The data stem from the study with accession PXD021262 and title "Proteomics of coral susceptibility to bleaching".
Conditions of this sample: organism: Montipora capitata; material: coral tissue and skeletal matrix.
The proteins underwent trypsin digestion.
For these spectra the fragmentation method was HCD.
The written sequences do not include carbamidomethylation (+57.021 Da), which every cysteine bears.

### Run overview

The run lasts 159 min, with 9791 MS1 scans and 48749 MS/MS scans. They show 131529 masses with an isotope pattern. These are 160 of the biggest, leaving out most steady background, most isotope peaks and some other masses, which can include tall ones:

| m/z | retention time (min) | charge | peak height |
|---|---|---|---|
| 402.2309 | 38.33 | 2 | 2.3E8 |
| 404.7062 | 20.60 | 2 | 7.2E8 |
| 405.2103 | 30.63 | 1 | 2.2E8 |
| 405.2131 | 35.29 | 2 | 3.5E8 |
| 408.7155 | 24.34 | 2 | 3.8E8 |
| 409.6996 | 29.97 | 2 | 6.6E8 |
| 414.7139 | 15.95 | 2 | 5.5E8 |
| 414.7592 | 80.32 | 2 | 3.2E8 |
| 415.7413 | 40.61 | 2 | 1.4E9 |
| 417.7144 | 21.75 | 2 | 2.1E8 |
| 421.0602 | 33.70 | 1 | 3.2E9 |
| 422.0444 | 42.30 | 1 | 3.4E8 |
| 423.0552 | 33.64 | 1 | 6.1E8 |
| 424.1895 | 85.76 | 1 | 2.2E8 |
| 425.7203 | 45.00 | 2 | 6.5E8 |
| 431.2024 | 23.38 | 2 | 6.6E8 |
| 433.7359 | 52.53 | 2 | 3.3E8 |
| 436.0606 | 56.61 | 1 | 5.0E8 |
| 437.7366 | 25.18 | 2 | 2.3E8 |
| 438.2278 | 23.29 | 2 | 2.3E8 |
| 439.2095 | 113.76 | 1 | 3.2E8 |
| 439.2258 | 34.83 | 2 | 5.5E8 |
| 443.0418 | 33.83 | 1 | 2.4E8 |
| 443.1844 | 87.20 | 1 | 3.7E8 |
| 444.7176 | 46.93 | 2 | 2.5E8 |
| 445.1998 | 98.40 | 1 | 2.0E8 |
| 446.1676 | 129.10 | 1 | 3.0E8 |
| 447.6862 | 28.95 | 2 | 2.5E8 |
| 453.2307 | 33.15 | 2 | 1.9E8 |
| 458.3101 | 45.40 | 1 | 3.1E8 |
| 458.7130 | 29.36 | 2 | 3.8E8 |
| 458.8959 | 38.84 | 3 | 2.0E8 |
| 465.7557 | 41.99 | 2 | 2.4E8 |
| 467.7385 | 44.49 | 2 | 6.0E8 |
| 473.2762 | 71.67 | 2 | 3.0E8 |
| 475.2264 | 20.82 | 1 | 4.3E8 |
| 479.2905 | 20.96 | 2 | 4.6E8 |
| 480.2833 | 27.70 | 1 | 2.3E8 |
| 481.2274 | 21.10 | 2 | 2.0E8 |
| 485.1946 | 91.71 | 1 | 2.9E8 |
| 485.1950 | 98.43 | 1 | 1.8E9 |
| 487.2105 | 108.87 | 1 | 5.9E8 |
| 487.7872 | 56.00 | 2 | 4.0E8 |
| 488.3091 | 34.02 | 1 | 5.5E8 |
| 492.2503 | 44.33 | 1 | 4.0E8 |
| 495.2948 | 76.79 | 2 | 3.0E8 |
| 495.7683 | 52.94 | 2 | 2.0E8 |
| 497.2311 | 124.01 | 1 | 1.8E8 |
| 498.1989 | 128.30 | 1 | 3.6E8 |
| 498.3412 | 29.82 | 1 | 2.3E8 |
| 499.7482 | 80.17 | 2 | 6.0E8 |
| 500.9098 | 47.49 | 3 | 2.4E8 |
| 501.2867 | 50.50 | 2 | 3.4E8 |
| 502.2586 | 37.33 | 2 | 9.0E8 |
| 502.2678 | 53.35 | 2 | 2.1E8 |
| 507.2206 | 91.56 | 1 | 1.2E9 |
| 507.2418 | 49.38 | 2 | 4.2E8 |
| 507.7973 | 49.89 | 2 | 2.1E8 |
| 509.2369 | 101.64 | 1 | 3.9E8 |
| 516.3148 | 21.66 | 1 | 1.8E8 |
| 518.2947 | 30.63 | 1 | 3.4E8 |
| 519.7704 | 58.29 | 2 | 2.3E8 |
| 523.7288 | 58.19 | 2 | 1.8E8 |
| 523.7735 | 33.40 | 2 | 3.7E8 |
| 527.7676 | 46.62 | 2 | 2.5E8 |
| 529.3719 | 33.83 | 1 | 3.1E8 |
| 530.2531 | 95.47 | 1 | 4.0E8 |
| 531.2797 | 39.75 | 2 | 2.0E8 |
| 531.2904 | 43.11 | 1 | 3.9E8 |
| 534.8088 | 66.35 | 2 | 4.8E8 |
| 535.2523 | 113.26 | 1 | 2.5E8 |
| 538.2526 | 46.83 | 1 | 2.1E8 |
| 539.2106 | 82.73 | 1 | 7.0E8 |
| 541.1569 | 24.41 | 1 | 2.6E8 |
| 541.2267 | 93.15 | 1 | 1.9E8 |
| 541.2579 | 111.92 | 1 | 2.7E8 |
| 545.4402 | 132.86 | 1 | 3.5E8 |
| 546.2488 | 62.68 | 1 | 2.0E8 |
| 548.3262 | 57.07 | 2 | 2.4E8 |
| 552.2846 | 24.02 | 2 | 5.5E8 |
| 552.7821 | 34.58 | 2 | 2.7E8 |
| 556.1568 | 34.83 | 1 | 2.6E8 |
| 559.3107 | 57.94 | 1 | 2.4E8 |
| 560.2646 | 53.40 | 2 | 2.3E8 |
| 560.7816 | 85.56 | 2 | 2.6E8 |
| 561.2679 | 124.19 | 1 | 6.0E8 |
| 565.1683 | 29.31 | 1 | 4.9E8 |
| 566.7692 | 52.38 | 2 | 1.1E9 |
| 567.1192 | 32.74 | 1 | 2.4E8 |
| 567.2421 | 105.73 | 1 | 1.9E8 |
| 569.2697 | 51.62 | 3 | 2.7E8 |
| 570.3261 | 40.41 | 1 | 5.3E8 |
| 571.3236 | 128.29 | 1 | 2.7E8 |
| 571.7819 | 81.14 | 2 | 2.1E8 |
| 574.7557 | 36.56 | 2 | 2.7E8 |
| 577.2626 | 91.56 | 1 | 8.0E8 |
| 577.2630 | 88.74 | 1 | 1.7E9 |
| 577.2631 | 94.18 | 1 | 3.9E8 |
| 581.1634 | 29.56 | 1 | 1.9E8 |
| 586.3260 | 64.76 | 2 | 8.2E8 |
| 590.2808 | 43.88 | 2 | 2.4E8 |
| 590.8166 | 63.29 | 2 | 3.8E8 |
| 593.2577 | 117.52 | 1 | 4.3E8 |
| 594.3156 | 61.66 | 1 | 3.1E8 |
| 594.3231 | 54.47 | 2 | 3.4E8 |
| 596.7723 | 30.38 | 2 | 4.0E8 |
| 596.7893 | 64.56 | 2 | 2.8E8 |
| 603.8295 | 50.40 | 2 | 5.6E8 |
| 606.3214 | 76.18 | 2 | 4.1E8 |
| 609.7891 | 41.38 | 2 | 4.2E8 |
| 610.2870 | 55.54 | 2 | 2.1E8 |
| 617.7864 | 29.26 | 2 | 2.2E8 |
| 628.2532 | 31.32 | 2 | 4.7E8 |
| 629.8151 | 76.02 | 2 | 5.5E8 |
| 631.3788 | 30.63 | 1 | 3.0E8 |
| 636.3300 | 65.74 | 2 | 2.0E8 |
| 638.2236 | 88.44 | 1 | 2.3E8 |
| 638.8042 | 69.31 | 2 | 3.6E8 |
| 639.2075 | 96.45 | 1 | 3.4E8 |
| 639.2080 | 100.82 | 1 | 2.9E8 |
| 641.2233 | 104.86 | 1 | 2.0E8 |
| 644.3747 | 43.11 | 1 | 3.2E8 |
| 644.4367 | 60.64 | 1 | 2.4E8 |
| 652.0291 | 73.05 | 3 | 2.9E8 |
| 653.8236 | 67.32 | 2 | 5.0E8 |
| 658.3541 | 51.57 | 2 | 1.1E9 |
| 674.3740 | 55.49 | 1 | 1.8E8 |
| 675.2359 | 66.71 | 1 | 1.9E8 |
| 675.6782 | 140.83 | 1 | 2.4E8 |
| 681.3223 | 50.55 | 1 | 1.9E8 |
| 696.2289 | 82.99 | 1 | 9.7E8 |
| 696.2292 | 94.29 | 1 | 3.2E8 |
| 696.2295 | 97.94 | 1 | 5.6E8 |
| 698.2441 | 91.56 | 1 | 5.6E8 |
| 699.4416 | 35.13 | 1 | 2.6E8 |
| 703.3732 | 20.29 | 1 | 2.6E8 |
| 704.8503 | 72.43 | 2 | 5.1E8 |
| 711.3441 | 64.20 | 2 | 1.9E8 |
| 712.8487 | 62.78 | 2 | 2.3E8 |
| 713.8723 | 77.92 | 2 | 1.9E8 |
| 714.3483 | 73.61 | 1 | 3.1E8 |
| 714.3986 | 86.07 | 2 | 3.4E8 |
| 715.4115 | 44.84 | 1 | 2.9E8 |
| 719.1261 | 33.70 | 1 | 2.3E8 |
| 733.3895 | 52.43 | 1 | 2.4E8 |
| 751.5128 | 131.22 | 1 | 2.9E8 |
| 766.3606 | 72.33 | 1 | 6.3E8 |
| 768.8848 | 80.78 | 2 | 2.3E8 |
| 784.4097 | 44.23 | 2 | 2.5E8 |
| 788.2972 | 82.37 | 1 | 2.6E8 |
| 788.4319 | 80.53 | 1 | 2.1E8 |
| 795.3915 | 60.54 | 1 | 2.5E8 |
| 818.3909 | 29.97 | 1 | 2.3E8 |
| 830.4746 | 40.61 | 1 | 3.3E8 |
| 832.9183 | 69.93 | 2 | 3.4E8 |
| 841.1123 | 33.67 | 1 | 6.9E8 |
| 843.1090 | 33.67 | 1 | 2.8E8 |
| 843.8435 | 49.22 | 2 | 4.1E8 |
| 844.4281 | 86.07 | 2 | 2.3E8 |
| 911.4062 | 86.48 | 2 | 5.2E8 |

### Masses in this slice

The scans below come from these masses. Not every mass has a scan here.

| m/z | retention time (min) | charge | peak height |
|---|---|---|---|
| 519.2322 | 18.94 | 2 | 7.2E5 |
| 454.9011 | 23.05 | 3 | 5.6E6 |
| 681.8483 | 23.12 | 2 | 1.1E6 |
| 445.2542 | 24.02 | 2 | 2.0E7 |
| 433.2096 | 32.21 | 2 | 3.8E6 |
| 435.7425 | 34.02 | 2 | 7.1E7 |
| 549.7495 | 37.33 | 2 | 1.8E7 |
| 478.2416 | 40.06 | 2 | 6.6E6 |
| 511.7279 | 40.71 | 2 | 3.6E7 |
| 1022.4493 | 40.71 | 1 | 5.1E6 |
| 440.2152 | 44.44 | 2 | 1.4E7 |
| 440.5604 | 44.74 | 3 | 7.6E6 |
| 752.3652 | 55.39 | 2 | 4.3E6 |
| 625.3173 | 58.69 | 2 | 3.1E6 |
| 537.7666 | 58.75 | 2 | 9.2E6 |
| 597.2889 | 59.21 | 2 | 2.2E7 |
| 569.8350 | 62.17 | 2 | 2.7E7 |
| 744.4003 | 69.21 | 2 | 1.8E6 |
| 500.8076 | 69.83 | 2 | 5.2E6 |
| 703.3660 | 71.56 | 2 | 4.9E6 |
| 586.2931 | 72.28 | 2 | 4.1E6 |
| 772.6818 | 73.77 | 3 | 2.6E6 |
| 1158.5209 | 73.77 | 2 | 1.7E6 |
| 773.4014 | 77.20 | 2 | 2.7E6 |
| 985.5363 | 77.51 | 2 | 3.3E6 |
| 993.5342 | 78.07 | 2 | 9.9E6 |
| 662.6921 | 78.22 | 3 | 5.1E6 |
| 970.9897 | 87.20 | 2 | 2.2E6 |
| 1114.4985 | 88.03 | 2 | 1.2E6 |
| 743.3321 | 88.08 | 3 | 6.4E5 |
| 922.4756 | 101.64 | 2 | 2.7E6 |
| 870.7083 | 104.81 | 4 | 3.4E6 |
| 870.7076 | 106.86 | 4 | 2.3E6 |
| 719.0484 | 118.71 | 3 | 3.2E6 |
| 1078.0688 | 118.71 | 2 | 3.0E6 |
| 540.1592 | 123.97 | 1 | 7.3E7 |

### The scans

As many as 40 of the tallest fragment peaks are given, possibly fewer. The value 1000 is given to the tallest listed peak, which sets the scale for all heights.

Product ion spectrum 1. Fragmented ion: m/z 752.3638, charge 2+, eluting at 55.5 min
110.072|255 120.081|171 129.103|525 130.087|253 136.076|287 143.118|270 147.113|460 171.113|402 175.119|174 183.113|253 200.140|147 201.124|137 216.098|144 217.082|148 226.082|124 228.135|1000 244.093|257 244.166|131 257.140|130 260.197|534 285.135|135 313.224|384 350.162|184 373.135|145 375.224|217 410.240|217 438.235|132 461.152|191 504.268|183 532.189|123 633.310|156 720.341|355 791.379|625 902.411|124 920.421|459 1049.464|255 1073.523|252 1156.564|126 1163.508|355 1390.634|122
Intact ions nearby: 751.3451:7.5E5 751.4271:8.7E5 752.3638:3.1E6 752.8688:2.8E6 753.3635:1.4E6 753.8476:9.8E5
Match: IGGLNEEATEDDIK - 99%
Ion assignments: 129.103: y1-H2O; 130.087: y1-NH3; 143.118: a2; 147.113: y1; 171.113: b2; 200.140: a3; 216.098: int. NE-CO; 226.082: int. NE-H2O; 228.135: b3; 244.093: int. NE; 260.197: y2; 373.135: int. NEE; 375.224: y3; 438.235: b5-NH3; 461.152: int. TEDD; 720.341: y6; 791.379: y7; 902.411: y8-H2O; 920.421: y8; 1049.464: y9; 1163.508: y10; 1390.634: y13

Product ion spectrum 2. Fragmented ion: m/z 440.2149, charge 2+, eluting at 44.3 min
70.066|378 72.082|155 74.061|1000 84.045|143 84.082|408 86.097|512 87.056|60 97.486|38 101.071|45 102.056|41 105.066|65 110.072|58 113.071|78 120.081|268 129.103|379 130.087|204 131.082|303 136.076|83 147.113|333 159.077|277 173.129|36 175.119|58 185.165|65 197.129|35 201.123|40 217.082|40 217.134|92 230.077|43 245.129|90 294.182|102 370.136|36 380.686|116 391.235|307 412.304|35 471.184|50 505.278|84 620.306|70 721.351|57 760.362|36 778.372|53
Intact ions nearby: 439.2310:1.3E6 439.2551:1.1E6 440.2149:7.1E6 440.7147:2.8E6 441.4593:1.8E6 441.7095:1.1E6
Match: TGTDNPFK - 99%
Ion assignments: 70.066: P immonium; 74.061: a1; 84.082: K-NH3 immonium; 87.056: N immonium; 120.081: F immonium; 129.103: y1-H2O; 130.087: y1-NH3; 131.082: a2; 147.113: y1; 159.077: b2; 217.082: int. TD; 217.134: int. PF-CO; 230.077: int. DN; 245.129: int. PF; 294.182: y2; 380.686: y7-H2O++; 391.235: y3; 471.184: b5-H2O; 505.278: y4; 620.306: y5; 721.351: y6; 760.362: y7-H2O; 778.372: y7

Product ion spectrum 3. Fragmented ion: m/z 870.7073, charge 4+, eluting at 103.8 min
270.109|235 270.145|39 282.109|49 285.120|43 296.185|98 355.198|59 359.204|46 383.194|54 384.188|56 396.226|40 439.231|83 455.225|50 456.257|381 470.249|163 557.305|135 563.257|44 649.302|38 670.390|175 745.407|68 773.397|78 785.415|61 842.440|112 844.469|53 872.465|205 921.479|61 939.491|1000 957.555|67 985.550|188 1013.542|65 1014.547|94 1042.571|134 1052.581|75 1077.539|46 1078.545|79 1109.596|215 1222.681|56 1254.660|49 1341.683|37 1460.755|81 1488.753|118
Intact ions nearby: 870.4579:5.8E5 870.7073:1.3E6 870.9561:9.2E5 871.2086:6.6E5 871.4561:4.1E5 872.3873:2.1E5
Match: unknown

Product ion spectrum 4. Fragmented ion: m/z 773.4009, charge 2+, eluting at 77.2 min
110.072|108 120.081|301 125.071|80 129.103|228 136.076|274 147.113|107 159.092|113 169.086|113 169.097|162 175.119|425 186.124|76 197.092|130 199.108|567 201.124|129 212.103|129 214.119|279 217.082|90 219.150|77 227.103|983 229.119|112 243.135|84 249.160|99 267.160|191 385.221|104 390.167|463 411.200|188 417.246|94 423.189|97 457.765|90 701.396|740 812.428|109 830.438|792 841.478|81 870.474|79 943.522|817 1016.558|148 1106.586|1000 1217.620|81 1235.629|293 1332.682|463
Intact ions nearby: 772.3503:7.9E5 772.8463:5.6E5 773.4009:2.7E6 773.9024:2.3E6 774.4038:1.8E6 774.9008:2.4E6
Match: VNPEYLEGNILER - 99%
Ion assignments: 136.076: Y immonium; 175.119: y1; 186.124: a2; 197.092: b2-NH3; 199.108: int. PE-CO; 212.103: int. NP; 214.119: b2; 227.103: int. PE; 243.135: int. LE; 390.167: int. PEY; 417.246: y3; 423.189: b4-NH3; 701.396: y6; 812.428: y7-H2O; 830.438: y7; 943.522: y8; 1106.586: y9; 1217.620: y10-H2O; 1235.629: y10; 1332.682: y11

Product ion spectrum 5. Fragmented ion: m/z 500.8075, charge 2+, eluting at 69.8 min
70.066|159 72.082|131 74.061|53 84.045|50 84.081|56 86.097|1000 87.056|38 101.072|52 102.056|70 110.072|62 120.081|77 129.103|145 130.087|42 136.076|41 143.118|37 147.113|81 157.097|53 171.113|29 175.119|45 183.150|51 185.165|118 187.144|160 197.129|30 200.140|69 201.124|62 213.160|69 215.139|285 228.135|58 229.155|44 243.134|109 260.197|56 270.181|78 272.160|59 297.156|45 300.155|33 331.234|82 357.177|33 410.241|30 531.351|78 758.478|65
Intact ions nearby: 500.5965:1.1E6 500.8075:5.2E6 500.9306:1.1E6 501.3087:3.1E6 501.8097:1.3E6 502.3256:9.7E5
Match: IENISIALK - 90%
Ion assignments: 84.045: E-H2O immonium; 84.081: K-NH3 immonium; 86.097: L/I immonium; 87.056: N immonium; 102.056: E immonium; 129.103: y1-H2O; 130.087: y1-NH3; 147.113: y1; 200.140: int. NI-CO; 201.124: int. IS; 215.139: a2; 228.135: int. NI; 243.134: b2; 260.197: y2; 272.160: int. SIA; 331.234: y3; 357.177: b3; 531.351: y5; 758.478: y7

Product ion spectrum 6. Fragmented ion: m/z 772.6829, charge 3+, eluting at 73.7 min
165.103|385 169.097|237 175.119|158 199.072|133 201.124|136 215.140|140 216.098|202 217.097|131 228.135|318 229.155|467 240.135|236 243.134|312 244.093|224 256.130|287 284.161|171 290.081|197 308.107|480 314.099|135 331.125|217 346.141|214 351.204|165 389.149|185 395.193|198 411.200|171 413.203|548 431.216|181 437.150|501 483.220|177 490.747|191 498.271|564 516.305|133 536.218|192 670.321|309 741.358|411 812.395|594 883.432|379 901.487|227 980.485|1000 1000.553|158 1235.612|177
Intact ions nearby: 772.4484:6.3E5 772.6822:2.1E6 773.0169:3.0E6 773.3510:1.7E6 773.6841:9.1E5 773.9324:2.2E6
Match: FCEVSQDQSPGTPAAAGDFGFK - 99%
Ion assignments: 169.097: int. PA; 216.098: int. SQ; 240.135: int. PAA; 244.093: int. QD; 256.130: int. PGT; 290.081: int. CE; 308.107: b2; 331.125: int. SQD; 351.204: y3; 389.149: int. CEV; 437.150: b3; 483.220: int. PAAAGD; 490.747: y10++; 498.271: y4; 536.218: b4; 670.321: y6; 741.358: y7; 812.395: y8; 883.432: y9; 980.485: y10; 1235.612: y13

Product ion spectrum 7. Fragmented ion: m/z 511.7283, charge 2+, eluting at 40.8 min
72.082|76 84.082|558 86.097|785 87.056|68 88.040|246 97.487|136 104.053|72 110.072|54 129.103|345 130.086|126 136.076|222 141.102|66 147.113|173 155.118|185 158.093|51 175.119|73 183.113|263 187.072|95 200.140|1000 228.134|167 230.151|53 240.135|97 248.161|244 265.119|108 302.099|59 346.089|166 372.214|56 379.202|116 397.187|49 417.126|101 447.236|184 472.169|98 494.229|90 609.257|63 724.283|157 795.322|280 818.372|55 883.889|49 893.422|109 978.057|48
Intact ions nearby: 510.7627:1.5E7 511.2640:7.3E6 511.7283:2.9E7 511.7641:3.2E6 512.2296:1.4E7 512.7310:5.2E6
Match: NLADDDMTK - 99%
Ion assignments: 84.082: K-NH3 immonium; 86.097: L/I immonium; 87.056: a1; 88.040: D immonium; 104.053: M immonium; 129.103: y1-H2O; 130.086: y1-NH3; 147.113: y1; 187.072: int. AD; 200.140: a2; 228.134: b2; 230.151: y2-H2O; 248.161: y2; 302.099: int. ADD; 346.089: int. DDD; 379.202: y3; 417.126: int. ADDD; 494.229: y4; 609.257: y5; 724.283: y6; 795.322: y7

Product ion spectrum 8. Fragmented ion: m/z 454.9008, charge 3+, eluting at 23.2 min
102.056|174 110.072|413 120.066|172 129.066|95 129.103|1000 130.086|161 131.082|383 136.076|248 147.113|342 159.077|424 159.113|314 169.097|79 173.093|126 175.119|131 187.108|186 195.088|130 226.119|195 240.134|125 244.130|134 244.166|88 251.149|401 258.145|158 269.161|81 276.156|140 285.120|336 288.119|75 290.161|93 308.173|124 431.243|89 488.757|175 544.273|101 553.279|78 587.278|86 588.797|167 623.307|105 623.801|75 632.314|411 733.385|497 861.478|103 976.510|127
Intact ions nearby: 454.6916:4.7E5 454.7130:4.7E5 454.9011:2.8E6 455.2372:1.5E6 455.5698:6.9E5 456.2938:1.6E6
Match: VSAEDKGTGNKEK - 99%
Ion assignments: 102.056: E immonium; 129.103: y1-H2O; 130.086: y1-NH3; 131.082: int. SA-CO; 147.113: y1; 159.077: int. SA; 159.113: a2; 169.097: b2-H2O; 187.108: b2; 240.134: b3-H2O; 244.130: int. DK; 258.145: b3; 276.156: y2; 288.119: int. SAE; 431.243: y8++; 488.757: y9++; 544.273: b11++; 553.279: y10++; 588.797: y11++; 623.307: y12-H2O++; 623.801: y12-NH3++; 632.314: y12++; 733.385: y7; 861.478: y8; 976.510: y9

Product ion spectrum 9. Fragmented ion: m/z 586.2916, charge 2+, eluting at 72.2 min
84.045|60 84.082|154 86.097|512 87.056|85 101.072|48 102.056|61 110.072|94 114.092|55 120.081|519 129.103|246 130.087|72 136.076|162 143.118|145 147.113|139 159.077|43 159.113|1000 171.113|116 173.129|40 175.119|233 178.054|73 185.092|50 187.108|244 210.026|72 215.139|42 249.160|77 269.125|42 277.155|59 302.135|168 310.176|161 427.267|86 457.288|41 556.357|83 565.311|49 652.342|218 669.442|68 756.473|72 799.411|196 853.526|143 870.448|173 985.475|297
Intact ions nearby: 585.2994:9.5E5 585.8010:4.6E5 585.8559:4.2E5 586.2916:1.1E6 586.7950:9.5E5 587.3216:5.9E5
Match: none found

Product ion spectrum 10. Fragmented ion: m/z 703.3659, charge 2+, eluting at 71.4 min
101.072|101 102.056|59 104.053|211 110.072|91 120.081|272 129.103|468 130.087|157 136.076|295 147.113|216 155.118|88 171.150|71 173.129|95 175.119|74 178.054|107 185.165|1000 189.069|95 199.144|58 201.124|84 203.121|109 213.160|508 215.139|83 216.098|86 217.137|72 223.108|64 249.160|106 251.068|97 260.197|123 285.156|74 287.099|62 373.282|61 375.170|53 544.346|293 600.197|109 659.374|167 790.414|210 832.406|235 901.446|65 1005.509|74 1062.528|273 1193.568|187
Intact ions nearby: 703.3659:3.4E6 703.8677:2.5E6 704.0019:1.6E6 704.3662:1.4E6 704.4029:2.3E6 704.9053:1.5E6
Match: IVMGSQMDGNLLK - 99%
Ion assignments: 101.072: Q immonium; 104.053: M immonium; 129.103: y1-H2O; 130.087: y1-NH3; 147.113: y1; 185.165: a2; 189.069: int. MG; 213.160: b2; 216.098: int. SQ; 260.197: y2; 285.156: int. GNL; 287.099: int. DGN; 373.282: y3; 375.170: int. VMGS; 544.346: y5; 659.374: y6; 790.414: y7; 901.446: y8-NH3; 1005.509: y9; 1062.528: y10; 1193.568: y11

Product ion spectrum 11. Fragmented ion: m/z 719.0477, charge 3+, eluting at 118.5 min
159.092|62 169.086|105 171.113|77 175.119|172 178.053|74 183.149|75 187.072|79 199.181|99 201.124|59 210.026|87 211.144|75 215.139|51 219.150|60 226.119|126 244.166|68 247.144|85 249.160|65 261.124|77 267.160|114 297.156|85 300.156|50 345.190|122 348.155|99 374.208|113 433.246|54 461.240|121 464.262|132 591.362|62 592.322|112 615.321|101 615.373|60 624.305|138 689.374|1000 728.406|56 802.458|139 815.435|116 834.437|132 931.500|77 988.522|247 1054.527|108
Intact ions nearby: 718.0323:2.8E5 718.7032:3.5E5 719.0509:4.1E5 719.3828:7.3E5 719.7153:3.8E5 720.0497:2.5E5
Match: SPYLYPLYGLGELPQAFAR - 95%
Ion assignments: 171.113: int. GL; 175.119: y1; 183.149: int. PL-CO; 187.072: int. GE; 211.144: int. PL; 226.119: int. PQ; 261.124: int. PY; 297.156: int. PQA; 300.156: int. LGE; 345.190: y6++; 348.155: b3; 374.208: int. PYL; 433.246: a4; 461.240: b4; 464.262: y4; 592.322: y5; 624.305: b5; 689.374: y6; 802.458: y7; 834.437: b7; 931.500: y8; 988.522: y9; 1054.527: b9

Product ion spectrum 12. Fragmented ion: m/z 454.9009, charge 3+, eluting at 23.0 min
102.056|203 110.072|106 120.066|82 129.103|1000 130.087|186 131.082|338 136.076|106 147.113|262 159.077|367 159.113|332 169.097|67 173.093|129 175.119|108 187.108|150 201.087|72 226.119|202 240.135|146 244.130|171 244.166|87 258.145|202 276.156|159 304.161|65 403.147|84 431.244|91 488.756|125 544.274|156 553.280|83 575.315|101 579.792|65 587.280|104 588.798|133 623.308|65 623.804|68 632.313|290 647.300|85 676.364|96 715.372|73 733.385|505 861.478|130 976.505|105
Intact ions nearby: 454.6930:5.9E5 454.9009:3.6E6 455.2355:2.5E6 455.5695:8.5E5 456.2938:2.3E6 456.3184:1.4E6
The same precursor as scan 8 and at about the same time. The peaks in common include scan 8's y7, y8, y8++, y9, y9++, y10++, y11++ and y12++.
Match: VSAEDKGTGNKEK - 99%
Ion assignments: 102.056: E immonium; 129.103: y1-H2O; 130.087: y1-NH3; 131.082: int. SA-CO; 147.113: y1; 159.077: int. SA; 159.113: a2; 169.097: b2-H2O; 173.093: int. AE-CO; 187.108: b2; 201.087: int. AE; 240.135: b3-H2O; 244.130: int. DK; 258.145: b3; 276.156: y2; 403.147: int. SAED; 431.244: y8++; 488.756: y9++; 544.274: b11++; 553.280: y10++; 575.315: y5; 579.792: y11-H2O++; 588.798: y11++; 623.308: y12-H2O++; 623.804: y12-NH3++; 632.313: y12++; 676.364: y6; 715.372: y7-H2O; 733.385: y7; 861.478: y8; 976.505: y9

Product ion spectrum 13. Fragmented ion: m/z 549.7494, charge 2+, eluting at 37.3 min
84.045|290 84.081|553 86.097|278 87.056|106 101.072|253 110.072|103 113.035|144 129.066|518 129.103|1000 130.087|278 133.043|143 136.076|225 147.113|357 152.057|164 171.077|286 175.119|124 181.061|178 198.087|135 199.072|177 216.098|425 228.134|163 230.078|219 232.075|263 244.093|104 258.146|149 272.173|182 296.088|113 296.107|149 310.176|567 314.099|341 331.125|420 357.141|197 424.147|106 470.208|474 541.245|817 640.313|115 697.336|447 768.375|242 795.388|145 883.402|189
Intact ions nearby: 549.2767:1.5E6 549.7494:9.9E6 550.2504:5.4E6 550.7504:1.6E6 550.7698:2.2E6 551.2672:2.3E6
Match: TNDAGVACYK - 99%
Ion assignments: 84.081: K-NH3 immonium; 87.056: N immonium; 101.072: int. AG-CO; 129.066: int. AG; 129.103: y1-H2O; 130.087: y1-NH3; 133.043: C(cam) immonium; 136.076: Y immonium; 147.113: y1; 198.087: b2-H2O; 199.072: b2-NH3; 216.098: b2; 228.134: int. AGV; 230.078: int. ND; 232.075: int. AC; 244.093: int. DAG; 310.176: y2; 314.099: b3-NH3; 331.125: b3; 470.208: y3; 541.245: y4; 640.313: y5; 697.336: y6; 768.375: y7; 883.402: y8

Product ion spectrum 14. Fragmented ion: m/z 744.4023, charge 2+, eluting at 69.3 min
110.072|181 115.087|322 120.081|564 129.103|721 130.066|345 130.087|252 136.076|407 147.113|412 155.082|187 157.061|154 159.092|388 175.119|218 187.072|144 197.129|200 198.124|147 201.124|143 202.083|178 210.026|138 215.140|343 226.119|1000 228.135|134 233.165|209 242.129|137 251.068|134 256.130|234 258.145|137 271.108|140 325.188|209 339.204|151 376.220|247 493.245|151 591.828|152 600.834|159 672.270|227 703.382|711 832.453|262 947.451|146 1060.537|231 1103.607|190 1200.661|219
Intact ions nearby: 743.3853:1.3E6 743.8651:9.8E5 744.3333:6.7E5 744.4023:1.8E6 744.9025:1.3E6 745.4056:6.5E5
Match: WTPGTLTNQITQK - 90%
Ion assignments: 129.103: y1-H2O; 130.087: y1-NH3; 147.113: y1; 159.092: W immonium; 256.130: int. TPG; 258.145: y2-NH3; 376.220: y3; 591.828: y11-H2O++; 600.834: y11++; 832.453: y7; 1103.607: y10; 1200.661: y11

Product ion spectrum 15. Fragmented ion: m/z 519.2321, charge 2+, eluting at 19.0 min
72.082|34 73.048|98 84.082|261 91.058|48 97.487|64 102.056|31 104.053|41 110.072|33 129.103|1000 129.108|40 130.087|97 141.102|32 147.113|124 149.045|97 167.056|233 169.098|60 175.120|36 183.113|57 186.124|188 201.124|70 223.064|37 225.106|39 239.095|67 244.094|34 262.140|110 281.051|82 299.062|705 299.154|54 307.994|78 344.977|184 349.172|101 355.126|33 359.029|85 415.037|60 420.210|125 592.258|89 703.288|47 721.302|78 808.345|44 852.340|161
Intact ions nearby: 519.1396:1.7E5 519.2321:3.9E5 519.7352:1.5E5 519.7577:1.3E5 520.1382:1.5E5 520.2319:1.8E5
Match: GKMEGDASDK - 99%
Ion assignments: 84.082: K-NH3 immonium; 102.056: E immonium; 104.053: M immonium; 129.103: y1-H2O; 130.087: y1-NH3; 147.113: y1; 169.098: b2-NH3; 186.124: b2; 244.094: int. GDA; 262.140: y2; 299.154: b3-H2O; 349.172: y3; 420.210: y4; 592.258: y6; 703.288: y7-H2O; 721.302: y7; 852.340: y8

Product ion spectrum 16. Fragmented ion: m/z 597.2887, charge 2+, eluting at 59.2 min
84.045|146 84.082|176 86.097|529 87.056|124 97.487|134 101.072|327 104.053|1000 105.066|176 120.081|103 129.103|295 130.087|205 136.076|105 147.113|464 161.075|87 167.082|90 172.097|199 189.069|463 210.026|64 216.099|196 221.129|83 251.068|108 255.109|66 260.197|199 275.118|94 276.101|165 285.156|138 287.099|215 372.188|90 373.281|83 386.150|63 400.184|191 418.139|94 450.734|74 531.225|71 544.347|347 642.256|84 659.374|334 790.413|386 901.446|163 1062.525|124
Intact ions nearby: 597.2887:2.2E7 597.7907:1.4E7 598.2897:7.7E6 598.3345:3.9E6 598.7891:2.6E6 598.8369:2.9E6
Relative to scan 10, the neutral mass is about 212.15 Da lighter. The peaks in common include scan 10's y1, y2, y3, y5, y6, y7 and y10.
Match: MGSQMDGNLLK - 99%
Ion assignments: 84.045: Q-NH3 immonium; 84.082: K-NH3 immonium; 86.097: L/I immonium; 87.056: N immonium; 101.072: Q immonium; 104.053: M immonium; 129.103: y1-H2O; 130.087: y1-NH3; 147.113: y1; 161.075: a2; 189.069: b2; 216.099: int. SQ; 260.197: y2; 276.101: b3; 285.156: int. GNL; 287.099: int. DGN; 373.281: y3; 386.150: b4-H2O; 400.184: int. DGNL; 418.139: int. MDGN; 450.734: y8-H2O++; 544.347: y5; 659.374: y6; 790.413: y7; 901.446: y8-NH3; 1062.525: y10

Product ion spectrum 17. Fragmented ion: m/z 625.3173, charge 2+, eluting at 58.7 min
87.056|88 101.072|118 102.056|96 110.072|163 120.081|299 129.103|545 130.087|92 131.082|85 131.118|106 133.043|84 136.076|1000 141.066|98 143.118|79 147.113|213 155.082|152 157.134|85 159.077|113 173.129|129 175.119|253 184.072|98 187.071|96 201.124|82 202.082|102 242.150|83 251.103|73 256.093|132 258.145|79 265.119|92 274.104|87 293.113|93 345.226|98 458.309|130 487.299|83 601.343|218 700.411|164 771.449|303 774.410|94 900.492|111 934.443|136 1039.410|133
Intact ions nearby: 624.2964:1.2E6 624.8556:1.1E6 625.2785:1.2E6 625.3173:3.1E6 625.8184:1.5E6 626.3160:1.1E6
Match: ADYEAVNAALGR - 50% / ADYEAVNAAIGR - 50%
Ion assignments, taking the likeliest candidate: 87.056: N immonium; 102.056: E immonium; 136.076: Y immonium; 159.077: a2; 175.119: y1; 187.071: b2; 242.150: int. ALG; 345.226: y3; 487.299: y5; 601.343: y6; 700.411: y7; 771.449: y8; 900.492: y9

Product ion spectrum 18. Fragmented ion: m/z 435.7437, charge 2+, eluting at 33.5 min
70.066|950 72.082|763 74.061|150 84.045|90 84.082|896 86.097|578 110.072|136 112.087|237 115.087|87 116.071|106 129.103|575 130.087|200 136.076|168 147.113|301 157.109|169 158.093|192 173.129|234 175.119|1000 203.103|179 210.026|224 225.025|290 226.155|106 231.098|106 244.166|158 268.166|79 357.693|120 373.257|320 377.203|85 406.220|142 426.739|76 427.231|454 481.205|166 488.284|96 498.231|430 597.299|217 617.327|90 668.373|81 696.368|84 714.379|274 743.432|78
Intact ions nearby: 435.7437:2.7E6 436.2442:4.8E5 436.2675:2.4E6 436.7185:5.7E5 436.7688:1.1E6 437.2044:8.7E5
Match: RPEDVVR - 99%
Ion assignments: 70.066: P immonium; 72.082: V immonium; 84.045: E-H2O immonium; 112.087: R-NH3 immonium; 157.109: y1-H2O; 158.093: y1-NH3; 175.119: y1; 357.693: y6++; 373.257: y3; 426.739: parent-H2O++; 427.231: parent-NH3++; 481.205: b4-NH3; 488.284: y4; 498.231: b4; 597.299: b5; 617.327: y5; 668.373: a6; 696.368: b6; 714.379: y6

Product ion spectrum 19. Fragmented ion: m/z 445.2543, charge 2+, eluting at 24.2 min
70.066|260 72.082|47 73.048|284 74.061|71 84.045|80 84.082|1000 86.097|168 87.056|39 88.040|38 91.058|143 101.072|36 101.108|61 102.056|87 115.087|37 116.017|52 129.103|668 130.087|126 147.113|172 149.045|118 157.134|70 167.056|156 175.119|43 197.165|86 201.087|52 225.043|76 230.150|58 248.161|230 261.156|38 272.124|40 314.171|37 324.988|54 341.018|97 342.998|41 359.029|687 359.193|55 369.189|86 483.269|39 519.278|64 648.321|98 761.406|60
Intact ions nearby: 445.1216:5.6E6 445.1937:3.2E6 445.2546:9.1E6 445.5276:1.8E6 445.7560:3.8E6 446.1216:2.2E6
Match: KIAEAETK - 95%
Ion assignments: 74.061: T immonium; 84.045: E-H2O immonium; 84.082: K-NH3 immonium; 86.097: L/I immonium; 101.108: a1; 102.056: E immonium; 129.103: y1-H2O; 130.087: y1-NH3; 147.113: y1; 230.150: y2-H2O; 248.161: y2; 359.193: y3-H2O; 648.321: y6; 761.406: y7

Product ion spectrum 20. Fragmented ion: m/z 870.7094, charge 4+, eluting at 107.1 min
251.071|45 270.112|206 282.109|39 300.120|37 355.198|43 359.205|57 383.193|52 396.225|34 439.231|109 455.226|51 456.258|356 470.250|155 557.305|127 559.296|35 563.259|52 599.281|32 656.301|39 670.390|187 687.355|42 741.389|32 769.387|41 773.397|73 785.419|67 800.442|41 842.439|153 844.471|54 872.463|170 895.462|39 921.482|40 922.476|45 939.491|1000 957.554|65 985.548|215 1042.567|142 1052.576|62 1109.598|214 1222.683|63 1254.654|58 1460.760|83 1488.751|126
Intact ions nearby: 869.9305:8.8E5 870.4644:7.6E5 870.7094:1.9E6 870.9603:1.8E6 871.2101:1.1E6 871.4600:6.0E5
Match: no confident match

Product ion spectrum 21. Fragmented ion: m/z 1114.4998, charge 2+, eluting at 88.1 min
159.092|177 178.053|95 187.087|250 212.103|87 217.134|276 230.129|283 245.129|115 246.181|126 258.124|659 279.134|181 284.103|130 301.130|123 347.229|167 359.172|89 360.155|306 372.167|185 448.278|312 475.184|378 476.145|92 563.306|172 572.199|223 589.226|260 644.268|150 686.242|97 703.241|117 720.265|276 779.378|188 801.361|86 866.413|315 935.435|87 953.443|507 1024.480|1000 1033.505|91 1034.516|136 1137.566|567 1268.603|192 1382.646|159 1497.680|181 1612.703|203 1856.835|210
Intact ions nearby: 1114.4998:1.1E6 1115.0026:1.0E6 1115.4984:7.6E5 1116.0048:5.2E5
Match: AWNPFDDNMIASSSEDTTVK - 99%
Ion assignments: 159.092: W immonium; 212.103: int. NP; 217.134: int. PF-CO; 230.129: a2; 245.129: int. PF; 246.181: y2; 258.124: b2; 301.130: int. WN; 347.229: y3; 359.172: int. NPF; 360.155: int. PFD; 372.167: b3; 448.278: y4; 475.184: int. PFDD; 476.145: int. DDNM; 563.306: y5; 589.226: int. PFDDN; 720.265: int. PFDDNM; 779.378: y7; 866.413: y8; 935.435: y9-H2O; 953.443: y9; 1024.480: y10; 1137.566: y11; 1268.603: y12; 1382.646: y13; 1497.680: y14; 1612.703: y15; 1856.835: y17

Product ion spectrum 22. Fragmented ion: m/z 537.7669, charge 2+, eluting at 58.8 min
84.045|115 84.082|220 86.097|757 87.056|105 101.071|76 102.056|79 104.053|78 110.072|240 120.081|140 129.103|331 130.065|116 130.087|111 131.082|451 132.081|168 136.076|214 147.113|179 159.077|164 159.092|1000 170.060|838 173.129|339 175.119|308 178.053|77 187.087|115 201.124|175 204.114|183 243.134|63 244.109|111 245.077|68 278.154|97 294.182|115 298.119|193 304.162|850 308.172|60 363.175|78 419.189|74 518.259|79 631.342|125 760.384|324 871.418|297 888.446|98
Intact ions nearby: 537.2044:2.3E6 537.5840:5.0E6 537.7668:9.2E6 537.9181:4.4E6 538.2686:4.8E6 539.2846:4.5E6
Match: WQELVDER - 99%
Ion assignments: 84.045: E-H2O immonium; 86.097: L/I immonium; 101.071: Q immonium; 102.056: E immonium; 159.092: W immonium; 175.119: y1; 243.134: int. EL; 245.077: int. DE; 298.119: b2-NH3; 304.162: y2; 419.189: y3; 518.259: y4; 631.342: y5; 760.384: y6; 871.418: y7-NH3; 888.446: y7

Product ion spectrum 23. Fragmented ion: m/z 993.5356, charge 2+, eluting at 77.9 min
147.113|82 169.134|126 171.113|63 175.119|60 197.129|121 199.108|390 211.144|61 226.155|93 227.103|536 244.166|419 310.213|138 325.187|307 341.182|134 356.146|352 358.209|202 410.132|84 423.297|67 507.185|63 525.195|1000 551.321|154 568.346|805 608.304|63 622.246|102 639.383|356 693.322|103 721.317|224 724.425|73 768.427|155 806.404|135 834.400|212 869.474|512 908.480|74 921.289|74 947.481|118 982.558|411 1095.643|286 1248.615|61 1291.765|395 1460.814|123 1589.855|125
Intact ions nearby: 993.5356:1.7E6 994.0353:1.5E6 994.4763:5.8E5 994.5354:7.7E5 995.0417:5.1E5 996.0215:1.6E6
Match: VSPEEH(+15.99)PVLLTEAPLNPK - 35% / VSP(+15.99)EEHPVLLTEAPLNPK - 35%
Ion assignments, taking the likeliest candidate: 147.113: y1; 169.134: int. PV-CO; 197.129: int. PV; 199.108: int. PE-CO; 211.144: int. PL; 226.155: y2-H2O; 227.103: int. PE; 244.166: y2; 310.213: int. PVL; 325.187: int. PLN; 341.182: y3-NH3; 356.146: int. PEE; 358.209: y3; 423.297: int. PVLL; 551.321: y5-NH3; 568.346: y5; 639.383: y6; 768.427: y7; 869.474: y8; 982.558: y9; 1095.643: y10; 1291.765: y12

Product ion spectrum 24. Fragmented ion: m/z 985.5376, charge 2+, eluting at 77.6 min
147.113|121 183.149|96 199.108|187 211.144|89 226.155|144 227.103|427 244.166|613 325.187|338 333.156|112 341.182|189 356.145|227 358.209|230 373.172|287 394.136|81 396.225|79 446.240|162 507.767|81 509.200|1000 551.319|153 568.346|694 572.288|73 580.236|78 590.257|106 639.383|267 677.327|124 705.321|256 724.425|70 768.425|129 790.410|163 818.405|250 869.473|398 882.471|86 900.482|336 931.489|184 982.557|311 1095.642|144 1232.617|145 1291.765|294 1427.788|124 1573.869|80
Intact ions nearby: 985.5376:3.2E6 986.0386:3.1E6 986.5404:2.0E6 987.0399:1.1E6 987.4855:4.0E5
Match: VSPEEHPVLLTEAPLNPK - 99%
Ion assignments: 147.113: y1; 226.155: y2-H2O; 244.166: y2; 325.187: int. PLN; 341.182: y3-NH3; 356.145: int. PEE; 358.209: y3; 396.225: int. APLN; 551.319: y5-NH3; 568.346: y5; 590.257: int. PEEHP; 639.383: y6; 768.425: y7; 869.473: y8; 982.557: y9; 1095.642: y10; 1291.765: y12

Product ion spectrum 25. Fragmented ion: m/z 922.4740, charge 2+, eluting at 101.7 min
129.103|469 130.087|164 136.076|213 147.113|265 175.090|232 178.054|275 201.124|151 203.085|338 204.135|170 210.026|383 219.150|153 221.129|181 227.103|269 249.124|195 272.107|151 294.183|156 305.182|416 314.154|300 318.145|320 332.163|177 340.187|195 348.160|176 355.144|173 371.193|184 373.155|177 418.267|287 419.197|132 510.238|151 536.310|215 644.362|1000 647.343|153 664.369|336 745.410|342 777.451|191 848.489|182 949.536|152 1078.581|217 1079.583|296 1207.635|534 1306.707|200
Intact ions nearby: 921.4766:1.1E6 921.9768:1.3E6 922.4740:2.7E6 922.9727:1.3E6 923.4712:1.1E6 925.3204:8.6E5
Match: MSATFVGNSTAIQELFK - 98%
Ion assignments: 129.103: y1-H2O; 130.087: y1-NH3; 147.113: y1; 272.107: b3-H2O; 294.183: y2; 371.193: int. IQE; 373.155: b4-H2O; 536.310: y4; 647.343: y5-NH3; 664.369: y5; 777.451: y6; 848.489: y7; 949.536: y8; 1207.635: y11; 1306.707: y12

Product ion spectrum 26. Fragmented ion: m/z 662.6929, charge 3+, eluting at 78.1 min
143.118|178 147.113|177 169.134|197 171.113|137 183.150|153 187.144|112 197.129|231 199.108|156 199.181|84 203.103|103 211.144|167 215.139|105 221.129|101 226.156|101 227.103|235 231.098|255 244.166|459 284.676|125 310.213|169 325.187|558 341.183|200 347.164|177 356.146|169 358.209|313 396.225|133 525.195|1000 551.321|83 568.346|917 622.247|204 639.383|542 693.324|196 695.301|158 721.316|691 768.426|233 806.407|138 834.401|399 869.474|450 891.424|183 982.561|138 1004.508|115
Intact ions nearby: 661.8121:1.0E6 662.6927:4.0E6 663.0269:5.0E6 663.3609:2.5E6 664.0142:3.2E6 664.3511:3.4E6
Match: VSPEEH(+15.99)PVLLTEAPLNPK - 30% / VSP(+15.99)EEHPVLLTEAPLNPK - 25%
Ion assignments, taking the likeliest candidate: 147.113: y1; 226.156: y2-H2O; 244.166: y2; 284.676: y5++; 310.213: int. PVL; 325.187: int. PLN; 341.183: y3-NH3; 356.146: int. PEE; 358.209: y3; 396.225: int. APLN; 551.321: y5-NH3; 568.346: y5; 639.383: y6; 695.301: b6; 768.426: y7; 869.474: y8; 891.424: b8; 982.561: y9; 1004.508: b9

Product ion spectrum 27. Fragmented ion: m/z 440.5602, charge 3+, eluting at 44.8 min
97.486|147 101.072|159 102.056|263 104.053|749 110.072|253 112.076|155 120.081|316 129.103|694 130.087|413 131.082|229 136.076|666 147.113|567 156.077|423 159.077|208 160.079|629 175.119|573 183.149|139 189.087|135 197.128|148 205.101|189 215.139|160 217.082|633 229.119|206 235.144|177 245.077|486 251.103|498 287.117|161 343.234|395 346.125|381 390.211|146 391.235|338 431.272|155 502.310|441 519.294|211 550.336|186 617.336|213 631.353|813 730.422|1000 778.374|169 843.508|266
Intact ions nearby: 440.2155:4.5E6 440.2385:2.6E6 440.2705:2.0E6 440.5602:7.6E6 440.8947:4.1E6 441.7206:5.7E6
Match: MTDEIVEAQKR - 99%
Ion assignments: 101.072: Q immonium; 102.056: E immonium; 104.053: M immonium; 175.119: y1; 205.101: a2; 346.125: int. TDE; 431.272: y3; 502.310: y4; 631.353: y5; 730.422: y6; 843.508: y7

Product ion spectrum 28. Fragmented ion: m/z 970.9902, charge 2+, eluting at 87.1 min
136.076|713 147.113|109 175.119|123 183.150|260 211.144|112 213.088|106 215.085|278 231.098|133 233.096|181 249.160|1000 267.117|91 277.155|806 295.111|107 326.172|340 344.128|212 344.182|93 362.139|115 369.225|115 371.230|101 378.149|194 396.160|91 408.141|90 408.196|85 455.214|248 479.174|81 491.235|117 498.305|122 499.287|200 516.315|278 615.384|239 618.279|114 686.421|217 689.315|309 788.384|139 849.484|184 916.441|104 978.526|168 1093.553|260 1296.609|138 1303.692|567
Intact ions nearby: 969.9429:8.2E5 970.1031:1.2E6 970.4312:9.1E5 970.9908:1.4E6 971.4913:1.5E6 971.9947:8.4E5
Match: LYMTEPIDEYAVQQLK - 99%
Ion assignments: 136.076: Y immonium; 147.113: y1; 183.150: int. PI-CO; 211.144: int. PI; 213.088: int. TE-H2O; 215.085: int. MT-H2O; 231.098: int. TE; 233.096: int. MT; 249.160: a2; 267.117: int. YM-CO; 277.155: b2; 295.111: int. YM; 326.172: int. PID; 344.128: int. MTE-H2O; 362.139: int. MTE; 371.230: y3-NH3; 378.149: int. YMT-H2O; 396.160: int. YMT; 408.141: int. DEY; 408.196: b3; 455.214: int. EPID; 479.174: int. DEYA; 491.235: b4-H2O; 498.305: y4-H2O; 499.287: y4-NH3; 516.315: y4; 615.384: y5; 618.279: int. PIDEY; 686.421: y6; 689.315: int. PIDEYA; 849.484: y7; 978.526: y8; 1093.553: y9; 1303.692: y11

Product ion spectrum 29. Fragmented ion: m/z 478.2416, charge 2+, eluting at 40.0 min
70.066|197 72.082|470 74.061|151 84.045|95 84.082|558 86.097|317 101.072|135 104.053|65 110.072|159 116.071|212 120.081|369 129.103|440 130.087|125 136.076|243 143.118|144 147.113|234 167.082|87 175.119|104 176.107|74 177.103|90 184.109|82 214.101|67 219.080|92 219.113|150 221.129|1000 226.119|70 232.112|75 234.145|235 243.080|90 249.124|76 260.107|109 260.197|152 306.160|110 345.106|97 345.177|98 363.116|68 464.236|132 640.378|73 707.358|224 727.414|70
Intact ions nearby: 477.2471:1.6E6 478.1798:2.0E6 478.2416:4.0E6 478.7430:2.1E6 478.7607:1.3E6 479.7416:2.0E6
Match: TFGSVTESK - 75%
Ion assignments: 72.082: V immonium; 74.061: a1; 84.045: E-H2O immonium; 84.082: K-NH3 immonium; 120.081: F immonium; 129.103: y1-H2O; 130.087: y1-NH3; 147.113: y1; 221.129: a2; 234.145: y2; 249.124: b2; 345.177: y3-H2O; 464.236: y4; 707.358: y7

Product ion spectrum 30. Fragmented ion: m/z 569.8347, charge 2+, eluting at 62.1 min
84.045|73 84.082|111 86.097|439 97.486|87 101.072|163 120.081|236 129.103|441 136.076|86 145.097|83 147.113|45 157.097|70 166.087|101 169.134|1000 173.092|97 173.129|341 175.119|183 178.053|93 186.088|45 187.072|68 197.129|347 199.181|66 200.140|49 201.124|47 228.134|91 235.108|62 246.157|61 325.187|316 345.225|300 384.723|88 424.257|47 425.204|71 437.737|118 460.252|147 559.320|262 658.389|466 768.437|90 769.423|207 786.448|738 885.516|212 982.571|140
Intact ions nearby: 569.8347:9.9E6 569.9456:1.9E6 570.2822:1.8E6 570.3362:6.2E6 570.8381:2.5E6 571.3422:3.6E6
Match: GVPVQVVDVAR - 99%
Ion assignments: 84.045: Q-NH3 immonium; 101.072: Q immonium; 129.103: a2; 157.097: b2; 169.134: int. VP-CO; 175.119: y1; 197.129: int. VP; 200.140: int. VQ-CO; 228.134: int. VQ; 246.157: y2; 325.187: int. PVQ; 345.225: y3; 384.723: y7-H2O++; 424.257: int. VPVQ; 460.252: y4; 559.320: y5; 658.389: y6; 768.437: y7-H2O; 769.423: y7-NH3; 786.448: y7; 885.516: y8; 982.571: y9

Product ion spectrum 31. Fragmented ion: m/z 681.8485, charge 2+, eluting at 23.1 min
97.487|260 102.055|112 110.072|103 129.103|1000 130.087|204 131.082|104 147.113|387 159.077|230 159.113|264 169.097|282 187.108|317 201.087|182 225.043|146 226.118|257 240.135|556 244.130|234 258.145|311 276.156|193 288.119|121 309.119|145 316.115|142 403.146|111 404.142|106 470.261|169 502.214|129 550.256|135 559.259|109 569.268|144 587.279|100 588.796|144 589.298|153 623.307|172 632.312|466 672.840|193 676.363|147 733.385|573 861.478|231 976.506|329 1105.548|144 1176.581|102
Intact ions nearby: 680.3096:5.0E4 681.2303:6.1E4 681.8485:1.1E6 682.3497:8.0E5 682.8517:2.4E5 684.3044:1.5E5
Same neutral mass as scan 12, in a different charge state and at about the same time. Shared peaks include scan 12's y1, y2, y6, y7, y8, y9, y11++ and y12++.
Match: VSAEDKGTGNKEK - 99%
Ion assignments: 102.055: E immonium; 129.103: y1-H2O; 130.087: y1-NH3; 131.082: int. SA-CO; 147.113: y1; 159.077: int. SA; 159.113: a2; 169.097: b2-H2O; 187.108: b2; 201.087: int. AE; 240.135: b3-H2O; 244.130: int. DK; 258.145: b3; 276.156: y2; 288.119: int. SAE; 316.115: int. AED; 403.146: int. SAED; 502.214: b5; 588.796: y11++; 589.298: y11++ isotope; 623.307: y12-H2O++; 632.312: y12++; 672.840: parent-H2O++; 676.363: y6; 733.385: y7; 861.478: y8; 976.506: y9; 1105.548: y10; 1176.581: y11

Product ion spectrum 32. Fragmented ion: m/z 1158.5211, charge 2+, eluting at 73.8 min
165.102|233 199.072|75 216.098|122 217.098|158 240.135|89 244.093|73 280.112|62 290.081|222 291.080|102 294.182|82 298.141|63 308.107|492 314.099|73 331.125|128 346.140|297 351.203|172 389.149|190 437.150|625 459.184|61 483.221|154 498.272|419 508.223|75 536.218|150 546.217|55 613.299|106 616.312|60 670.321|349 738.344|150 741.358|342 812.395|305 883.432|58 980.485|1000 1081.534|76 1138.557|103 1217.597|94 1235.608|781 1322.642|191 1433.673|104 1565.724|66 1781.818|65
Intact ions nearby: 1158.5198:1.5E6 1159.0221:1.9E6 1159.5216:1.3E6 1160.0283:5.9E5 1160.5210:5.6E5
Same neutral mass as scan 6, at another charge and at about the same time. The peaks in common include scan 6's y3, y4, y6, y7, y8, y9, y10 and y13.
Match: FCEVSQDQSPGTPAAAGDFGFK - 99%
Ion assignments: 216.098: int. SQ; 240.135: int. PAA; 244.093: int. QD; 280.112: a2; 290.081: int. CE; 294.182: y2; 308.107: b2; 331.125: int. SQD; 351.203: y3; 389.149: int. CEV; 437.150: b3; 459.184: int. SQDQ; 483.221: int. PAAAGD; 498.272: y4; 508.223: a4; 536.218: b4; 613.299: y5; 670.321: y6; 741.358: y7; 812.395: y8; 883.432: y9; 980.485: y10; 1081.534: y11; 1138.557: y12; 1217.597: y13-H2O; 1235.608: y13; 1322.642: y14; 1433.673: y15-NH3; 1565.724: y16

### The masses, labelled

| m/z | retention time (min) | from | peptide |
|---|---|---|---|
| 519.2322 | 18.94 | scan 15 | GKMEGDASDK |
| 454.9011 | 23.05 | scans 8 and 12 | VSAEDKGTGNKEK |
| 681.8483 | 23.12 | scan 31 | VSAEDKGTGNKEK |
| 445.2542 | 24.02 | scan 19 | KIAEAETK |
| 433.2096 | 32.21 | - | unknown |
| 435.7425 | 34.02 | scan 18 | RPEDVVR |
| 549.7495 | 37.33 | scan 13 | TNDAGVACYK |
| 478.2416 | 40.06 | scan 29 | TFGSVTESK (uncertain) |
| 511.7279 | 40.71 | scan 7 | NLADDDMTK |
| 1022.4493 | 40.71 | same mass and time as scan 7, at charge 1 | NLADDDMTK |
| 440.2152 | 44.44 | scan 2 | TGTDNPFK |
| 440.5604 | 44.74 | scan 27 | MTDEIVEAQKR |
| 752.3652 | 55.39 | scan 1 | IGGLNEEATEDDIK |
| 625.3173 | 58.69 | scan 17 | ADYEAVNAALGR (I or L uncertain) |
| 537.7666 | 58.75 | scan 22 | WQELVDER |
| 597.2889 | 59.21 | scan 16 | MGSQMDGNLLK |
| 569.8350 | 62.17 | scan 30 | GVPVQVVDVAR |
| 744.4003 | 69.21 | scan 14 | WTPGTLTNQITQK |
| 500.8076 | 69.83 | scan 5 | IENISIALK |
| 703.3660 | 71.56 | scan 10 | IVMGSQMDGNLLK |
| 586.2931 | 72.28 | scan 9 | unknown |
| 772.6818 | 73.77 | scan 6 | FCEVSQDQSPGTPAAAGDFGFK |
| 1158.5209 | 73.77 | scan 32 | FCEVSQDQSPGTPAAAGDFGFK |
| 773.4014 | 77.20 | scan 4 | VNPEYLEGNILER |
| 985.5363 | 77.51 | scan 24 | VSPEEHPVLLTEAPLNPK |
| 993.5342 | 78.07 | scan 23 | VSPEEH(+15.99)PVLLTEAPLNPK (only a guess) |
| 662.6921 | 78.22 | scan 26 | VSPEEH(+15.99)PVLLTEAPLNPK (only a guess) |
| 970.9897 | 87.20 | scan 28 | LYMTEPIDEYAVQQLK |
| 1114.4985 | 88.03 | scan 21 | AWNPFDDNMIASSSEDTTVK |
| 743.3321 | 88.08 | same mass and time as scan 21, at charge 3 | AWNPFDDNMIASSSEDTTVK |
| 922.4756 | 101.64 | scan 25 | MSATFVGNSTAIQELFK |
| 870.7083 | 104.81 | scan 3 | unknown |
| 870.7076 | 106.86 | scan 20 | unknown |
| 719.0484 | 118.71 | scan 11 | SPYLYPLYGLGELPQAFAR |
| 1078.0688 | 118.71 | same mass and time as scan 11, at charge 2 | SPYLYPLYGLGELPQAFAR |
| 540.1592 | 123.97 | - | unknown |